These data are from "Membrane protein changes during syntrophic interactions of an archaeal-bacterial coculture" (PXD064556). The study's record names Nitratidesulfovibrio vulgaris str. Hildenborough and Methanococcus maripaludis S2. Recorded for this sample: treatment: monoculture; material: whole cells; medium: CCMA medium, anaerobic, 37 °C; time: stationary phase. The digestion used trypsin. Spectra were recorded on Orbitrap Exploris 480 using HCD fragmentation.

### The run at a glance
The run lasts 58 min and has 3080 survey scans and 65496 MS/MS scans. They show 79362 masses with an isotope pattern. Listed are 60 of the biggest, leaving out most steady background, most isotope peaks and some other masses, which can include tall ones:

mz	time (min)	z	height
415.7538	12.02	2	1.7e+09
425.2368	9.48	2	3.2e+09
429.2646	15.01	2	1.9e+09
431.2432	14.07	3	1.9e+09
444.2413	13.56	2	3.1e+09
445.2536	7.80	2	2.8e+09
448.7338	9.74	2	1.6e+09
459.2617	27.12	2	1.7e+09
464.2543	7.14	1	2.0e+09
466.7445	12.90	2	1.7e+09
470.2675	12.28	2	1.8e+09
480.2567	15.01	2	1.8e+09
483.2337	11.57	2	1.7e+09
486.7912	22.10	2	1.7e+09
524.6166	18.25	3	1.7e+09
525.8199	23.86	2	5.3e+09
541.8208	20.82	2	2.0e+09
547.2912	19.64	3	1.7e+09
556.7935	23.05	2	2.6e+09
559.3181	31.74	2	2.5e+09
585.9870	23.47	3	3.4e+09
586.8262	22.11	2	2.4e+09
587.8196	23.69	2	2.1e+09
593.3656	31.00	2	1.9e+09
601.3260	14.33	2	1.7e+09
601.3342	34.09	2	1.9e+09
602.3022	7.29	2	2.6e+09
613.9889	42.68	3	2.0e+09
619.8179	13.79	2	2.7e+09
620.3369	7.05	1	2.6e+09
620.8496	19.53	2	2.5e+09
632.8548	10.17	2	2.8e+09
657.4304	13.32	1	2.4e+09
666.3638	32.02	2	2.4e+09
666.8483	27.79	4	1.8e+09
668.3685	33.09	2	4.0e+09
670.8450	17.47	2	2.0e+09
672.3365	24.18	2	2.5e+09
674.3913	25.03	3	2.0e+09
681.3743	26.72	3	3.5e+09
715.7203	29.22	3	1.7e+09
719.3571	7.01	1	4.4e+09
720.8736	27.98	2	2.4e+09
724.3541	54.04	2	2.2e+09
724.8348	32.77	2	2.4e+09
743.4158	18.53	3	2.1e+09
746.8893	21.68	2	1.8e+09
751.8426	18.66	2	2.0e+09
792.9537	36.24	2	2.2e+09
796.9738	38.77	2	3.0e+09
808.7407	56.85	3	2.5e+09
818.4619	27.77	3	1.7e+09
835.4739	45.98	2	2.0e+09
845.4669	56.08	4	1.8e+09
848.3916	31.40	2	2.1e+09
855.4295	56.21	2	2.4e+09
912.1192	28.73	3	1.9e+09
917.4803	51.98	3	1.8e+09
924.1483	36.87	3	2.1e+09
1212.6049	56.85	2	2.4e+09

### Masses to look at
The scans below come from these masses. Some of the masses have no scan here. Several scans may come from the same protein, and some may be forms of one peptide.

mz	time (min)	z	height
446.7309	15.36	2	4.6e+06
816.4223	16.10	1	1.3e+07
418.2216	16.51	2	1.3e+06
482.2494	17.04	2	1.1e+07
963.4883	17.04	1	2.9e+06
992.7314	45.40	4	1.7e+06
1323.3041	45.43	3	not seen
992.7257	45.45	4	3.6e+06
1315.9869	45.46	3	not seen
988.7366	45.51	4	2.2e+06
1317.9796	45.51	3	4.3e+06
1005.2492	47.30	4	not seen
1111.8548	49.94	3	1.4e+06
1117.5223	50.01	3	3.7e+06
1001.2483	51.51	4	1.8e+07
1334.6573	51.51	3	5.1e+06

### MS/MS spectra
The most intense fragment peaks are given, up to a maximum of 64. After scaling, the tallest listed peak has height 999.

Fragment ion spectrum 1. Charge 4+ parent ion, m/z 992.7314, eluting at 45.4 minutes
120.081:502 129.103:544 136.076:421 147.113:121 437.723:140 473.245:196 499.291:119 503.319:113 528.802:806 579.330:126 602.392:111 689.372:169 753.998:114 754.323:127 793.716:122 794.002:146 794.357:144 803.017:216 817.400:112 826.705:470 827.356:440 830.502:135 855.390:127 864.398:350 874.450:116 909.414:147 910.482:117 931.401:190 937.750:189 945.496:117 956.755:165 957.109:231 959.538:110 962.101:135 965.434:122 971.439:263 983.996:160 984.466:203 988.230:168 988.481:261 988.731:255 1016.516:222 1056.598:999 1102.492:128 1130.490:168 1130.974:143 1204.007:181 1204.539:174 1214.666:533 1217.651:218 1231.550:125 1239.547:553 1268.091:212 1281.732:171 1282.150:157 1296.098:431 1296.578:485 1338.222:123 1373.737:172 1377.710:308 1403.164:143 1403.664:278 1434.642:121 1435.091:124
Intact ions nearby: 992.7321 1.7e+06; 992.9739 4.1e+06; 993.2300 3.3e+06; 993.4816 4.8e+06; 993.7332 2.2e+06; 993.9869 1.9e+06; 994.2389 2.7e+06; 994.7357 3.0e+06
Explained peaks:
m/z 147.113: y1+ +K
m/z 503.319: y4+ +EKV
m/z 602.392: y5+ +V
m/z 830.502: y7+ +EV
m/z 959.538: y8+ +E
m/z 1056.598: y9+ +P
m/z 528.802: y9++
m/z 579.330: y10++ +T
m/z 1214.666: y11+ +G
m/z 1377.710: y12+ +Y
m/z 689.372: y12++
m/z 1268.091: y22++
m/z 1403.164: y25++ +GNV
m/z 499.291: b5+
m/z 874.450: b9+
m/z 437.723: b9++
m/z 945.496: b10+ +A
m/z 473.245: b10++
m/z 1016.516: b11+ +A
m/z 1130.490: b22++
m/z 1204.007: b23++ +F
m/z 1239.547: b24++ +A
m/z 1296.098: b25++ +L
m/z 129.103: y1-H2O+
m/z 988.230: precursor-H2O++++
m/z 988.481: precursor-NH3++++
m/z 120.081: F immonium
m/z 136.076: Y immonium
m/z 988.731: precursor-NH3++++ M+1
m/z 1403.664: y25++ M+1
Ranking: {"AGLKEGNFGAAFGNVDENMLEGFALYGTPEEVVEKVK and a potassium ion in place of a proton (+37.956 Da), position not fixed by the fragments": 0.90}

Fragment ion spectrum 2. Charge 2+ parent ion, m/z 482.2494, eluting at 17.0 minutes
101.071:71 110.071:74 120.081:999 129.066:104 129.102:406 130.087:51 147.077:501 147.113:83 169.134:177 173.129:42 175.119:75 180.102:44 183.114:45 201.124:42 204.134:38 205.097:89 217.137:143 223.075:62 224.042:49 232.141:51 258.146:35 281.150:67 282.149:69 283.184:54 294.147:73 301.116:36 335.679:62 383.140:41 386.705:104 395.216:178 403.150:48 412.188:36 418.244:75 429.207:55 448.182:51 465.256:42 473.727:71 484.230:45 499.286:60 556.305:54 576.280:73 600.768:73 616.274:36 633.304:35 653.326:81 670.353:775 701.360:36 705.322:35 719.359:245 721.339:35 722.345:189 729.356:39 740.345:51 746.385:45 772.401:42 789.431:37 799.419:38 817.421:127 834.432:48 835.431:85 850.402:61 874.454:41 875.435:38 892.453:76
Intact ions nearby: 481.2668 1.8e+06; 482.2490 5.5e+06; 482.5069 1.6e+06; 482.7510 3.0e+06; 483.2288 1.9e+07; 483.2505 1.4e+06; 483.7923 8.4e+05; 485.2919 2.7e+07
Explained peaks:
m/z 147.077: y2+ +GA
m/z 294.147: y3+ +F
m/z 722.345: y7+
m/z 835.431: y8+ +L
m/z 892.453: y9+ +G
m/z 129.066: b2+ +AG
m/z 499.286: b5+ +LKE
m/z 556.305: b6+ +G
m/z 670.353: b7+ +N
m/z 335.679: b7++
m/z 817.421: b8+ +F
m/z 874.454: b9+ +G
m/z 448.182: y5-NH3+
m/z 705.322: y7-NH3+
m/z 875.435: y9-NH3+
m/z 653.326: b7-NH3+
m/z 799.419: b8-H2O+
m/z 429.207: b9-NH3++
m/z 101.071: a2+
m/z 789.431: a8+
m/z 205.097: int. FG
m/z 258.146: int. KE
m/z 301.116: int. EGN
m/z 120.081: F immonium
Ranking: {"AGLKEGNFGA": 0.99}

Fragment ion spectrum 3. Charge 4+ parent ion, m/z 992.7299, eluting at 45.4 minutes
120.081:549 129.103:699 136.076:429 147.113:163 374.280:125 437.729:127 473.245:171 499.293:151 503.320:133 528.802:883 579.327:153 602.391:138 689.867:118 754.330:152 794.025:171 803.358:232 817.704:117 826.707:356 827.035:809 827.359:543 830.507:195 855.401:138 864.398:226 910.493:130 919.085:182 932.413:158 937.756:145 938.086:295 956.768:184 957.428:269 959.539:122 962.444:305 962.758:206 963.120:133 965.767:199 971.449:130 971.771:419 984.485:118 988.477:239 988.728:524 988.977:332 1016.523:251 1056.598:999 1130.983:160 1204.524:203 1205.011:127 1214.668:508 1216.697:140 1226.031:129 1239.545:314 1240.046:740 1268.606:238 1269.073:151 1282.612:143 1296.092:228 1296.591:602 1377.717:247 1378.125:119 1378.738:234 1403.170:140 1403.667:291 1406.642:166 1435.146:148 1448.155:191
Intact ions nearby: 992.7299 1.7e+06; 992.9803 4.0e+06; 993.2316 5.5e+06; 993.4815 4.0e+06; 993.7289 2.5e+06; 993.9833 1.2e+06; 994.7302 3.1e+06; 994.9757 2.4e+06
Explained peaks:
m/z 147.113: y1+ +K
m/z 374.280: y3+ +KV
m/z 503.320: y4+ +E
m/z 602.391: y5+ +V
m/z 830.507: y7+ +EV
m/z 959.539: y8+ +E
m/z 1056.598: y9+ +P
m/z 528.802: y9++
m/z 579.327: y10++ +T
m/z 1214.668: y11+ +G
m/z 1377.717: y12+ +Y
m/z 1403.170: y25++
m/z 499.293: b5+
m/z 437.729: b9++
m/z 473.245: b10++ +A
m/z 1016.523: b11+ +A
m/z 1239.545: b24++
m/z 1296.092: b25++ +L
m/z 129.103: y1-H2O+
m/z 1448.155: b28-NH3++
m/z 988.477: precursor-NH3++++
m/z 120.081: F immonium
m/z 136.076: Y immonium
m/z 988.728: precursor-NH3++++ M+1
m/z 988.977: precursor-NH3++++ M+2
m/z 1240.046: b24++ M+1
m/z 1296.591: b25++ M+1
m/z 1403.667: y25++ M+1
Ranking: {"AGLKEGNFGAAFGNVDENMLEGFALYGTPEEVVEKVK plus a potassium ion in place of a proton (+37.956 Da), site not determined": 0.40, "none of these": 0.60}

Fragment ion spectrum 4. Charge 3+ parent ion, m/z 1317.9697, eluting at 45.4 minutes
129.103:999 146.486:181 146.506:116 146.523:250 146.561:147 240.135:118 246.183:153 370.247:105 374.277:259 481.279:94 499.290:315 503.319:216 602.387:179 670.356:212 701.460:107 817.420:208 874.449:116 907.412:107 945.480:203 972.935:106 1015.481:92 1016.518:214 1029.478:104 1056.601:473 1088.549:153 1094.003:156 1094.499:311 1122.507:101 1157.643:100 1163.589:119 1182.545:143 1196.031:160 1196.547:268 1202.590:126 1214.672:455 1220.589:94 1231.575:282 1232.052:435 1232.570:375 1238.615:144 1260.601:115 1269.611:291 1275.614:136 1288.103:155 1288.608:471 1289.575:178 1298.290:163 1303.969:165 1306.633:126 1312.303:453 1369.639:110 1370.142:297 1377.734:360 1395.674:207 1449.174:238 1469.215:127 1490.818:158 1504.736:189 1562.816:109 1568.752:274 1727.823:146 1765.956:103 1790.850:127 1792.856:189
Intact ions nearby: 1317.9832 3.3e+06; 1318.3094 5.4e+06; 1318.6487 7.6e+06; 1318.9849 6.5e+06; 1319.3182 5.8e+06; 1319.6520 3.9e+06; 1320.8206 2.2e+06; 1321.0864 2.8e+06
Compared with scan 1, the neutral mass is about 16.01 Da lighter. Shared peaks include that scan's b9+, b10+, b11+, y4+, y5+, y9+, y11+ and y12+. Moved by the same mass, divided by the ion's charge: that scan's b22++ to 1122.507, b25++ to 1288.103.
Explained peaks:
m/z 246.183: y2+ +VK
m/z 374.277: y3+ +K
m/z 503.319: y4+ +E
m/z 602.387: y5+ +V
m/z 701.460: y6+ +V
m/z 1056.601: y9+ +PEE
m/z 1157.643: y10+ +T
m/z 1214.672: y11+ +G
m/z 1377.734: y12+ +Y
m/z 1490.818: y13+ +L
m/z 1765.956: y16+ +GFA
m/z 1202.590: y21++
m/z 370.247: b4+
m/z 499.290: b5+ +E
m/z 670.356: b7+ +GN
m/z 817.420: b8+ +F
m/z 874.449: b9+ +G
m/z 945.480: b10+ +A
m/z 1016.518: b11+ +A
m/z 1163.589: b12+ +F
m/z 907.412: b18++
m/z 972.935: b19++ +M
m/z 1029.478: b20++ +L
m/z 1094.003: b21++ +E
m/z 1122.507: b22++ +G
m/z 1196.031: b23++ +F
m/z 1231.575: b24++ +A
m/z 1288.103: b25++ +L
m/z 1369.639: b26++ +Y
m/z 129.103: y1-H2O+
m/z 481.279: b5-H2O+
m/z 1312.303: precursor-NH3+++
m/z 1094.499: b21++ M+1
m/z 1370.142: b26++ M+1
Ranking: {"AGLKEGNFGAAFGNVDENMLEGFALYGTPEEVVEKVK and a sodium ion in place of a proton (+21.982 Da), position not fixed by the fragments": 0.90}

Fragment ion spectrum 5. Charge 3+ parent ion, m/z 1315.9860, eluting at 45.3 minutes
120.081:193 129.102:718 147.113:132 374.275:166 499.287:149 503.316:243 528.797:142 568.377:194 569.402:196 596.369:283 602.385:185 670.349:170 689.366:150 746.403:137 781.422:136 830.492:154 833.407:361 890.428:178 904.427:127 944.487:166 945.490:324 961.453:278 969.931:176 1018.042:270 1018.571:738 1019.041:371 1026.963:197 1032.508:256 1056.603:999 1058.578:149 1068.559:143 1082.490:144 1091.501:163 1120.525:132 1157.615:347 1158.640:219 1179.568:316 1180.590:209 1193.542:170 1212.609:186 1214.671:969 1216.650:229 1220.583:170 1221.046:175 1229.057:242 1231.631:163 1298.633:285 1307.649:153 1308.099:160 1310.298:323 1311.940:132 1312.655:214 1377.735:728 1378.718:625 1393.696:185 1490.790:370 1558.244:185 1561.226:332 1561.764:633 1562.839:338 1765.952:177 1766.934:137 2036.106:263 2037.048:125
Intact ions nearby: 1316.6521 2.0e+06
Relative to scan 4, the neutral mass is about 5.95 Da lighter. Recurring here: scan 4's y3+, y4+, y5+, y9+, y11+, y12+, y13+ and y16+.
Explained peaks:
m/z 147.113: y1+ +K
m/z 374.275: y3+ +KV
m/z 503.316: y4+ +E
m/z 602.385: y5+ +V
m/z 830.492: y7+ +EV
m/z 1056.603: y9+ +PE
m/z 528.797: y9++
m/z 1214.671: y11+ +GT
m/z 1377.735: y12+ +Y
m/z 689.366: y12++
m/z 1490.790: y13+ +L
m/z 781.422: y14++ +A
m/z 1765.952: y16+ +GF
m/z 499.287: b5+
m/z 670.349: b7+ +GN
m/z 945.490: b10+ +FGA
m/z 1220.583: b13+ +AFG
m/z 969.931: b19++
m/z 129.102: y1-H2O+
m/z 1082.490: b21-NH3++
m/z 1310.298: precursor-NH3+++
m/z 120.081: F immonium
Ranking: {"AGLKEGNFGAAFGNVDENM[+15.9949]LEGFALYGTPEEVVEKVK": 0.90}

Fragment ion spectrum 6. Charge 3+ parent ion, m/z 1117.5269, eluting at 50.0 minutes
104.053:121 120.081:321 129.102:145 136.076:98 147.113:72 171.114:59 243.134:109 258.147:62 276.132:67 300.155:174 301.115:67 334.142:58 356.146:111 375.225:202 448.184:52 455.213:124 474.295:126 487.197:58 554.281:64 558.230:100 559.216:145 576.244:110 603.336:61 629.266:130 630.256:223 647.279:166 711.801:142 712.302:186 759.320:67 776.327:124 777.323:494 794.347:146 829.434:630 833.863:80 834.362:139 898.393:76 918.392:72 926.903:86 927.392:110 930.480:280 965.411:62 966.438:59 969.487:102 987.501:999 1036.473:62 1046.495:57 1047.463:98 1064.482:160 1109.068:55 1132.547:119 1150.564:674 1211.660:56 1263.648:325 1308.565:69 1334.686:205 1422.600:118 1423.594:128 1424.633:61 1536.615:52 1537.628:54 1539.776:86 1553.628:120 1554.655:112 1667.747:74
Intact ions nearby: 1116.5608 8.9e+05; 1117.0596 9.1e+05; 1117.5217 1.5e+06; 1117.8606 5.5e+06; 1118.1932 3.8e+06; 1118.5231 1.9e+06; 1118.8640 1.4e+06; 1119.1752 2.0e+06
Explained peaks:
m/z 147.113: y1+ +K
m/z 375.225: y3+ +VE
m/z 474.295: y4+ +V
m/z 603.336: y5+ +E
m/z 829.434: y7+ +PE
m/z 930.480: y8+ +T
m/z 987.501: y9+ +G
m/z 1150.564: y10+ +Y
m/z 1263.648: y11+ +L
m/z 1334.686: y12+ +A
m/z 301.115: b3+ +EGN
m/z 448.184: b4+ +F
m/z 576.244: b6+ +GA
m/z 647.279: b7+ +A
m/z 794.347: b8+ +F
m/z 965.411: b10+ +GN
m/z 1064.482: b11+ +V
m/z 1308.565: b13+ +DE
m/z 1422.600: b14+ +N
m/z 129.102: y1-H2O+
m/z 258.147: y2-H2O+
m/z 969.487: y9-H2O+
m/z 1132.547: y10-H2O+
m/z 487.197: b5-H2O+
m/z 558.230: b6-H2O+
m/z 559.216: b6-NH3+
m/z 629.266: b7-H2O+
m/z 630.256: b7-NH3+
m/z 777.323: b8-NH3+
m/z 1047.463: b11-NH3+
m/z 243.134: int. LE
m/z 300.155: int. LEG
m/z 334.142: int. EGF
m/z 356.146: int. PEE
m/z 455.213: int. PEEV
m/z 554.281: int. PEEVV
m/z 104.053: M immonium
m/z 120.081: F immonium
m/z 136.076: Y immonium
m/z 1423.594: b14+ M+1
Ranking: {"EGNFGAAFGNVDENM[+15.9949]LEGFALYGTPEEVVEK selected as M+1": 0.90}

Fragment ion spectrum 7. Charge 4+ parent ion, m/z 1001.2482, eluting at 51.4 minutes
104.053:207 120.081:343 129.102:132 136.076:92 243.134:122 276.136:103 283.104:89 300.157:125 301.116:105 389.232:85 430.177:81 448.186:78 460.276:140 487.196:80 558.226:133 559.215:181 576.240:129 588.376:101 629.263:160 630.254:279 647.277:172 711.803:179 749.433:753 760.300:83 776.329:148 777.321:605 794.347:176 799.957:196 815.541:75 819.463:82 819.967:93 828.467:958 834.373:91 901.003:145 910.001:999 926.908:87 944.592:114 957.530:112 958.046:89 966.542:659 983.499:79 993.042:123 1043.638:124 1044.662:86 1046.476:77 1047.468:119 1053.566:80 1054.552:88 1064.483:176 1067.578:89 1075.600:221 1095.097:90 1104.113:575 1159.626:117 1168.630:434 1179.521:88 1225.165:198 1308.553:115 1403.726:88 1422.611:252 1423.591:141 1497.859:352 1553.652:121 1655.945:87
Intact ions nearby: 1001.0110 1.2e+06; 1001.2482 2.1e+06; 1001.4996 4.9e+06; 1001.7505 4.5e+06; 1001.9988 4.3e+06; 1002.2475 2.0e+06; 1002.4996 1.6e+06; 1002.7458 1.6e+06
Explained peaks:
m/z 389.232: y3+ +LEK
m/z 460.276: y4+ +A
m/z 588.376: y5+ +K
m/z 815.541: y7+ +KV
m/z 944.592: y8+ +E
m/z 1043.638: y9+ +V
m/z 1497.859: y13+
m/z 749.433: y13++
m/z 799.957: y14++ +T
m/z 1655.945: y15+ +G
m/z 828.467: y15++
m/z 910.001: y16++ +Y
m/z 966.542: y17++ +L
m/z 1075.600: y19++ +FA
m/z 1104.113: y20++ +G
m/z 1168.630: y21++ +E
m/z 1225.165: y22++ +L
m/z 301.116: b3+ +EGN
m/z 448.186: b4+ +F
m/z 576.240: b6+ +GA
m/z 647.277: b7+ +A
m/z 794.347: b8+ +F
m/z 1064.483: b11+ +GNV
m/z 1179.521: b12+ +D
m/z 1308.553: b13+ +E
m/z 1422.611: b14+ +N
m/z 1553.652: b15+ +M
m/z 129.102: y1-H2O+
m/z 819.463: y15-H2O++
m/z 819.967: y15-NH3++
m/z 901.003: y16-H2O++
m/z 957.530: y17-H2O++
m/z 993.042: y18-H2O++
m/z 1095.097: y20-H2O++
m/z 1159.626: y21-H2O++
m/z 1403.726: y25-NH3++
m/z 283.104: b3-H2O+
m/z 430.177: b4-H2O+
m/z 487.196: b5-H2O+
m/z 558.226: b6-H2O+
m/z 559.215: b6-NH3+
m/z 629.263: b7-H2O+
m/z 630.254: b7-NH3+
m/z 776.329: b8-H2O+
m/z 777.321: b8-NH3+
m/z 1046.476: b11-H2O+
m/z 1047.468: b11-NH3+
m/z 243.134: int. LE
m/z 276.136: int. FGA
m/z 300.157: int. LEG
m/z 104.053: M immonium
m/z 120.081: F immonium
m/z 136.076: Y immonium
Ranking: {"EGNFGAAFGNVDENMLEGFALYGTPEEVVEKVKALEK": 0.99}

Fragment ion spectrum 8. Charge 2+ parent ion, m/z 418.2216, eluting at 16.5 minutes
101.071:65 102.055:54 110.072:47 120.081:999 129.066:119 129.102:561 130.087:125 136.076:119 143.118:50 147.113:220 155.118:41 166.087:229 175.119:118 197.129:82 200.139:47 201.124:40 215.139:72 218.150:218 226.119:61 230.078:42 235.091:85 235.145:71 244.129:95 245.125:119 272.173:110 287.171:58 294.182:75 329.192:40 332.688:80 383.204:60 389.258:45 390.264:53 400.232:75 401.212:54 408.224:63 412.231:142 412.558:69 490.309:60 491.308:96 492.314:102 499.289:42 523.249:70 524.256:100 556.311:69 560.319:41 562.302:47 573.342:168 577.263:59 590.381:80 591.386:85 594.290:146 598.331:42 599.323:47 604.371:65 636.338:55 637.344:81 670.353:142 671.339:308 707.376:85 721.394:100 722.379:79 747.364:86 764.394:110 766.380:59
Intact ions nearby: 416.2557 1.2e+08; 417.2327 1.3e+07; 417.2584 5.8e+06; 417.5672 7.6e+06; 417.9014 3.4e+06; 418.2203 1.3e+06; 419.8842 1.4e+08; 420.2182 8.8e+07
Relative to scan 2, the neutral mass is about 128.06 Da lighter. Recurring here: that scan's b2+, b5+, b6+ and b7+. Shifted by that mass: that scan's y3+ to 166.087 (y1+ here), y7+ to 594.290 (y5+ here), y8+ to 707.376 (y6+ here), y9+ to 764.394 (y7+ here).
Explained peaks:
m/z 166.087: y1+ +F
m/z 594.290: y5+
m/z 707.376: y6+ +L
m/z 764.394: y7+ +G
m/z 129.066: b2+ +AG
m/z 499.289: b5+ +LKE
m/z 556.311: b6+ +G
m/z 670.353: b7+ +N
m/z 577.263: y5-NH3+
m/z 747.364: y7-NH3+
m/z 101.071: a2+
m/z 102.055: E immonium
m/z 120.081: F immonium
Ranking: {"AGLKEGNF": 0.99}

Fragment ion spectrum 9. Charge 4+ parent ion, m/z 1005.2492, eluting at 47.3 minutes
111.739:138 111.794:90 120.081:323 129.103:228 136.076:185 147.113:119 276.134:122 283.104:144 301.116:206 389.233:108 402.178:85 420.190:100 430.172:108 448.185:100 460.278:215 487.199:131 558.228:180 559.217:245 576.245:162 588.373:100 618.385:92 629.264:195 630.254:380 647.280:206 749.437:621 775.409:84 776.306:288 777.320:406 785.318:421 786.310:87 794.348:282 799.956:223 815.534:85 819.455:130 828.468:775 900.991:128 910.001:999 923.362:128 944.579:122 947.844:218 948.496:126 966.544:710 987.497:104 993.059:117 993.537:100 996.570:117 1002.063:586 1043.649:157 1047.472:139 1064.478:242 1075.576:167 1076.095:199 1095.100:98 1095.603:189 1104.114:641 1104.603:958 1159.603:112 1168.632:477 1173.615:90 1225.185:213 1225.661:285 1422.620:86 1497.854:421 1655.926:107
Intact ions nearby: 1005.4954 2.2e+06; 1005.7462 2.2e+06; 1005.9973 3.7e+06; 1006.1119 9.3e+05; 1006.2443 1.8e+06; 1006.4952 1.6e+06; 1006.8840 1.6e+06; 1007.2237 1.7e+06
Against scan 7, the neutral mass is about 16.00 Da heavier. The peaks in common include scan 7's y14++, y15+, y15++, y16++, y17++, y20++, y21++ and y22++.
Explained peaks:
m/z 147.113: y1+ +K
m/z 460.278: y4+ +ALE
m/z 588.373: y5+ +K
m/z 815.534: y7+ +KV
m/z 944.579: y8+ +E
m/z 1043.649: y9+ +V
m/z 1497.854: y13+
m/z 749.437: y13++
m/z 799.956: y14++ +T
m/z 1655.926: y15+ +G
m/z 828.468: y15++
m/z 910.001: y16++ +Y
m/z 966.544: y17++ +L
m/z 1002.063: y18++ +A
m/z 1104.114: y20++ +GF
m/z 1168.632: y21++ +E
m/z 1225.185: y22++ +L
m/z 301.116: b3+ +EGN
m/z 448.185: b4+ +F
m/z 576.245: b6+ +GA
m/z 647.280: b7+ +A
m/z 794.348: b8+ +F
m/z 1064.478: b11+ +GNV
m/z 129.103: y1-H2O+
m/z 819.455: y15-H2O++
m/z 900.991: y16-H2O++
m/z 993.059: y18-H2O++
m/z 993.537: y18-NH3++
m/z 1095.100: y20-H2O++
m/z 1095.603: y20-NH3++
m/z 283.104: b3-H2O+
m/z 430.172: b4-H2O+
m/z 487.199: b5-H2O+
m/z 558.228: b6-H2O+
m/z 559.217: b6-NH3+
m/z 629.264: b7-H2O+
m/z 630.254: b7-NH3+
m/z 777.320: b8-NH3+
m/z 1047.472: b11-NH3+
m/z 420.190: a4+
m/z 276.134: int. FGA
m/z 120.081: F immonium
m/z 136.076: Y immonium
Ranking: {"EGNFGAAFGNVDENM[+15.9949]LEGFALYGTPEEVVEKVKALEK": 0.99}

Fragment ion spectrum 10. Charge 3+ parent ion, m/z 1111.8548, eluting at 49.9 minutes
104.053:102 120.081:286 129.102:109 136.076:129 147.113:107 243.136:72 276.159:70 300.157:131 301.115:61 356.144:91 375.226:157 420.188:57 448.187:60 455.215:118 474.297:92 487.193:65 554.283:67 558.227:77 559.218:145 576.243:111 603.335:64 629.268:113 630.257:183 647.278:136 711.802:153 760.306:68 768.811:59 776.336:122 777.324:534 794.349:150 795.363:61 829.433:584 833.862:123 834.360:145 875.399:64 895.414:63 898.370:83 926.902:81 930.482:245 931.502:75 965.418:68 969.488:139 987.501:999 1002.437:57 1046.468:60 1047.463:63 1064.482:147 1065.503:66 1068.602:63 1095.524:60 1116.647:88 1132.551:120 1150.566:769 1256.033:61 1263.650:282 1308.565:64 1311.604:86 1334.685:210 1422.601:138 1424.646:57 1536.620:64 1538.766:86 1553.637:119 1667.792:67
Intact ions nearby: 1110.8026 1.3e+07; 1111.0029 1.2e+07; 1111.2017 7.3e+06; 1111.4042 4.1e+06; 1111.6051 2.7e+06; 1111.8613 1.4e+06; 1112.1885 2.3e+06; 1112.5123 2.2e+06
Against scan 7, this peptide measures about 668.42 Da lighter. The peaks in common include scan 7's b4+, b6+, b7+, b8+, b11+, b13+, b14+ and b15+. Moved by the same mass: that scan's y9+ to 375.226 (y3+ here), y13+ to 829.433 (y7+ here).
Explained peaks:
m/z 147.113: y1+ +K
m/z 276.159: y2+ +E
m/z 375.226: y3+ +V
m/z 474.297: y4+ +V
m/z 603.335: y5+ +E
m/z 829.433: y7+ +PE
m/z 930.482: y8+ +T
m/z 987.501: y9+ +G
m/z 1150.566: y10+ +Y
m/z 1263.650: y11+ +L
m/z 1334.685: y12+ +A
m/z 1538.766: y14+ +GF
m/z 301.115: b3+ +EGN
m/z 448.187: b4+ +F
m/z 576.243: b6+ +GA
m/z 647.278: b7+ +A
m/z 794.349: b8+ +F
m/z 965.418: b10+ +GN
m/z 1064.482: b11+ +V
m/z 1308.565: b13+ +DE
m/z 1422.601: b14+ +N
m/z 1553.637: b15+ +M
m/z 129.102: y1-H2O+
m/z 969.488: y9-H2O+
m/z 1132.551: y10-H2O+
m/z 487.193: b5-H2O+
m/z 558.227: b6-H2O+
m/z 559.218: b6-NH3+
m/z 629.268: b7-H2O+
m/z 630.257: b7-NH3+
m/z 776.336: b8-H2O+
m/z 777.324: b8-NH3+
m/z 1046.468: b11-H2O+
m/z 1047.463: b11-NH3+
m/z 1536.620: b15-NH3+
m/z 420.188: a4+
m/z 243.136: int. LE
m/z 300.157: int. LEG
m/z 356.144: int. PEE
m/z 455.215: int. PEEV
m/z 554.283: int. PEEVV
m/z 104.053: M immonium
m/z 120.081: F immonium
m/z 136.076: Y immonium
Ranking: {"EGNFGAAFGNVDENMLEGFALYGTPEEVVEK": 0.99}

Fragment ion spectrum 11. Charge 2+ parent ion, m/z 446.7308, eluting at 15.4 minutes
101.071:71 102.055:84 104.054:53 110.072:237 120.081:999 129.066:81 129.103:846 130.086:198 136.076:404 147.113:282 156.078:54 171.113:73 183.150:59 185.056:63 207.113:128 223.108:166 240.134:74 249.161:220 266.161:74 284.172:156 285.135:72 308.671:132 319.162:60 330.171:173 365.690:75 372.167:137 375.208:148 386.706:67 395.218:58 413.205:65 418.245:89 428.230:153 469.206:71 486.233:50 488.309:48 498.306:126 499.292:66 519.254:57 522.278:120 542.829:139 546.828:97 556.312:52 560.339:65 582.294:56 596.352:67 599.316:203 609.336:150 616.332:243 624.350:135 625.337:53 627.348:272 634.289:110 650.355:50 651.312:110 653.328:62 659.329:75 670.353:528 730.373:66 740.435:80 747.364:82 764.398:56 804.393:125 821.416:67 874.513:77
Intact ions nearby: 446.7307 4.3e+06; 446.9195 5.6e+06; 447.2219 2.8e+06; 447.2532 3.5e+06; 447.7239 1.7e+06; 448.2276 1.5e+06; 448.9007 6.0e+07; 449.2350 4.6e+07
Relative to scan 8, this peptide measures about 57.02 Da heavier. Recurring here: that scan's b2+, b5+, b6+ and b7+. Moved by the same mass: that scan's y1+ to 223.108 (y2+ here), y5+ to 651.312 (y6+ here), y6+ to 764.398 (y7+ here), y7+ to 821.416 (y8+ here).
Explained peaks:
m/z 223.108: y2+ +FG
m/z 651.312: y6+
m/z 764.398: y7+ +L
m/z 821.416: y8+ +G
m/z 129.066: b2+ +AG
m/z 499.292: b5+ +LKE
m/z 556.312: b6+ +G
m/z 670.353: b7+ +N
m/z 634.289: y6-NH3+
m/z 747.364: y7-NH3+
m/z 804.393: y8-NH3+
m/z 653.328: b7-NH3+
m/z 101.071: a2+
m/z 102.055: E immonium
m/z 120.081: F immonium
Ranking: {"AGLKEGNFG": 0.99}

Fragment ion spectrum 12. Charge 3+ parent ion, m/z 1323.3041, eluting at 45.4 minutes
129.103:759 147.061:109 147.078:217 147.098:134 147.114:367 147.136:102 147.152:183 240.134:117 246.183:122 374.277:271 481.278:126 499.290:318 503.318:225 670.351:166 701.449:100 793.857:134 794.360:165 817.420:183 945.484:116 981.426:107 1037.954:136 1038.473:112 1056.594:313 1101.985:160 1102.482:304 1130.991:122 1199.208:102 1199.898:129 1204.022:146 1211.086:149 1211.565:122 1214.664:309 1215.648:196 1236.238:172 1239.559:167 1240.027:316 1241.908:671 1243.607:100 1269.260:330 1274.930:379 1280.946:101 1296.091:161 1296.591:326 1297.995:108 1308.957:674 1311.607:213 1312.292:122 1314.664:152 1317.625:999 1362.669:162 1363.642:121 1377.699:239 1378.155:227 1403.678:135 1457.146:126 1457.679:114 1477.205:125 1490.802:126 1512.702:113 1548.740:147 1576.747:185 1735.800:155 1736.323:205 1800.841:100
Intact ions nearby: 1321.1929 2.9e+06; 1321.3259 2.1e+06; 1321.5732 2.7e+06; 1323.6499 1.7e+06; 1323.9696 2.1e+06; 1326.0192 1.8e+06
Explained peaks:
m/z 147.114: y1+ +K
m/z 246.183: y2+ +V
m/z 374.277: y3+ +K
m/z 503.318: y4+ +E
m/z 701.449: y6+ +VV
m/z 1056.594: y9+ +PEE
m/z 1214.664: y11+ +GT
m/z 1377.699: y12+ +Y
m/z 1490.802: y13+ +L
m/z 1317.625: y23++
m/z 499.290: b5+
m/z 670.351: b7+ +GN
m/z 817.420: b8+ +F
m/z 945.484: b10+ +GA
m/z 1548.740: b16+
m/z 1101.985: b21++
m/z 1204.022: b23++ +GF
m/z 1239.559: b24++ +A
m/z 1296.091: b25++ +L
m/z 129.103: y1-H2O+
m/z 481.278: b5-H2O+
m/z 1102.482: b21++ M+1
m/z 1296.591: b25++ M+1
Ranking: {"AGLKEGNFGAAFGNVDENMLEGFALYGTPEEVVEKVK with a potassium ion in place of a proton (+37.956 Da) (unlocalised)": 0.40, "none of these": 0.60}

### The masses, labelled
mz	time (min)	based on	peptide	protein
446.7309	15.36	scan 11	AGLKEGNFG	mer
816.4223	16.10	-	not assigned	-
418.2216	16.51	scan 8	AGLKEGNF	mer
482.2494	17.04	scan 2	AGLKEGNFGA	mer
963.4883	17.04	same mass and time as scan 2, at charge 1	AGLKEGNFGA	mer
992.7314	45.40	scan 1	AGLKEGNFGAAFGNVDENMLEGFALYGTPEEVVEKVK with a potassium ion in place of a proton (+37.956 Da); the site is not settled	mer
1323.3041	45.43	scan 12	AGLKEGNFGAAFGNVDENMLEGFALYGTPEEVVEKVK with a potassium ion in place of a proton (+37.956 Da) (unlocalised) (only a guess)	mer, if the peptide is right
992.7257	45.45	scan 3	AGLKEGNFGAAFGNVDENMLEGFALYGTPEEVVEKVK plus a potassium ion in place of a proton (+37.956 Da), site not determined (only a guess)	mer, if the peptide is right
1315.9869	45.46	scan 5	AGLKEGNFGAAFGNVDENM[+15.9949]LEGFALYGTPEEVVEKVK	mer
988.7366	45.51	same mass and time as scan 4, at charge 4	AGLKEGNFGAAFGNVDENMLEGFALYGTPEEVVEKVK and a sodium ion in place of a proton (+21.982 Da), position not fixed by the fragments	mer
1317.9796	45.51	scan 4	AGLKEGNFGAAFGNVDENMLEGFALYGTPEEVVEKVK plus a sodium ion in place of a proton (+21.982 Da), site not determined	mer
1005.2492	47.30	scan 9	EGNFGAAFGNVDENM[+15.9949]LEGFALYGTPEEVVEKVKALEK	mer
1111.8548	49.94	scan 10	EGNFGAAFGNVDENMLEGFALYGTPEEVVEK	mer
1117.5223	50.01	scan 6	EGNFGAAFGNVDENM[+15.9949]LEGFALYGTPEEVVEK selected as M+1	mer
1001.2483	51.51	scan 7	EGNFGAAFGNVDENMLEGFALYGTPEEVVEKVKALEK	mer
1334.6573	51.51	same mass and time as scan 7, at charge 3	EGNFGAAFGNVDENMLEGFALYGTPEEVVEKVKALEK	mer

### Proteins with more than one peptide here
- Scans 1, 2, 4, 5, 6, 7, 8, 9, 10 and 11: 6 peptides of 5,10-methylenetetrahydromethanopterin reductase (mer, Q6M159). These scans cover residues 249-289 of its 320 residues. Scans 3 and 12 may belong here too.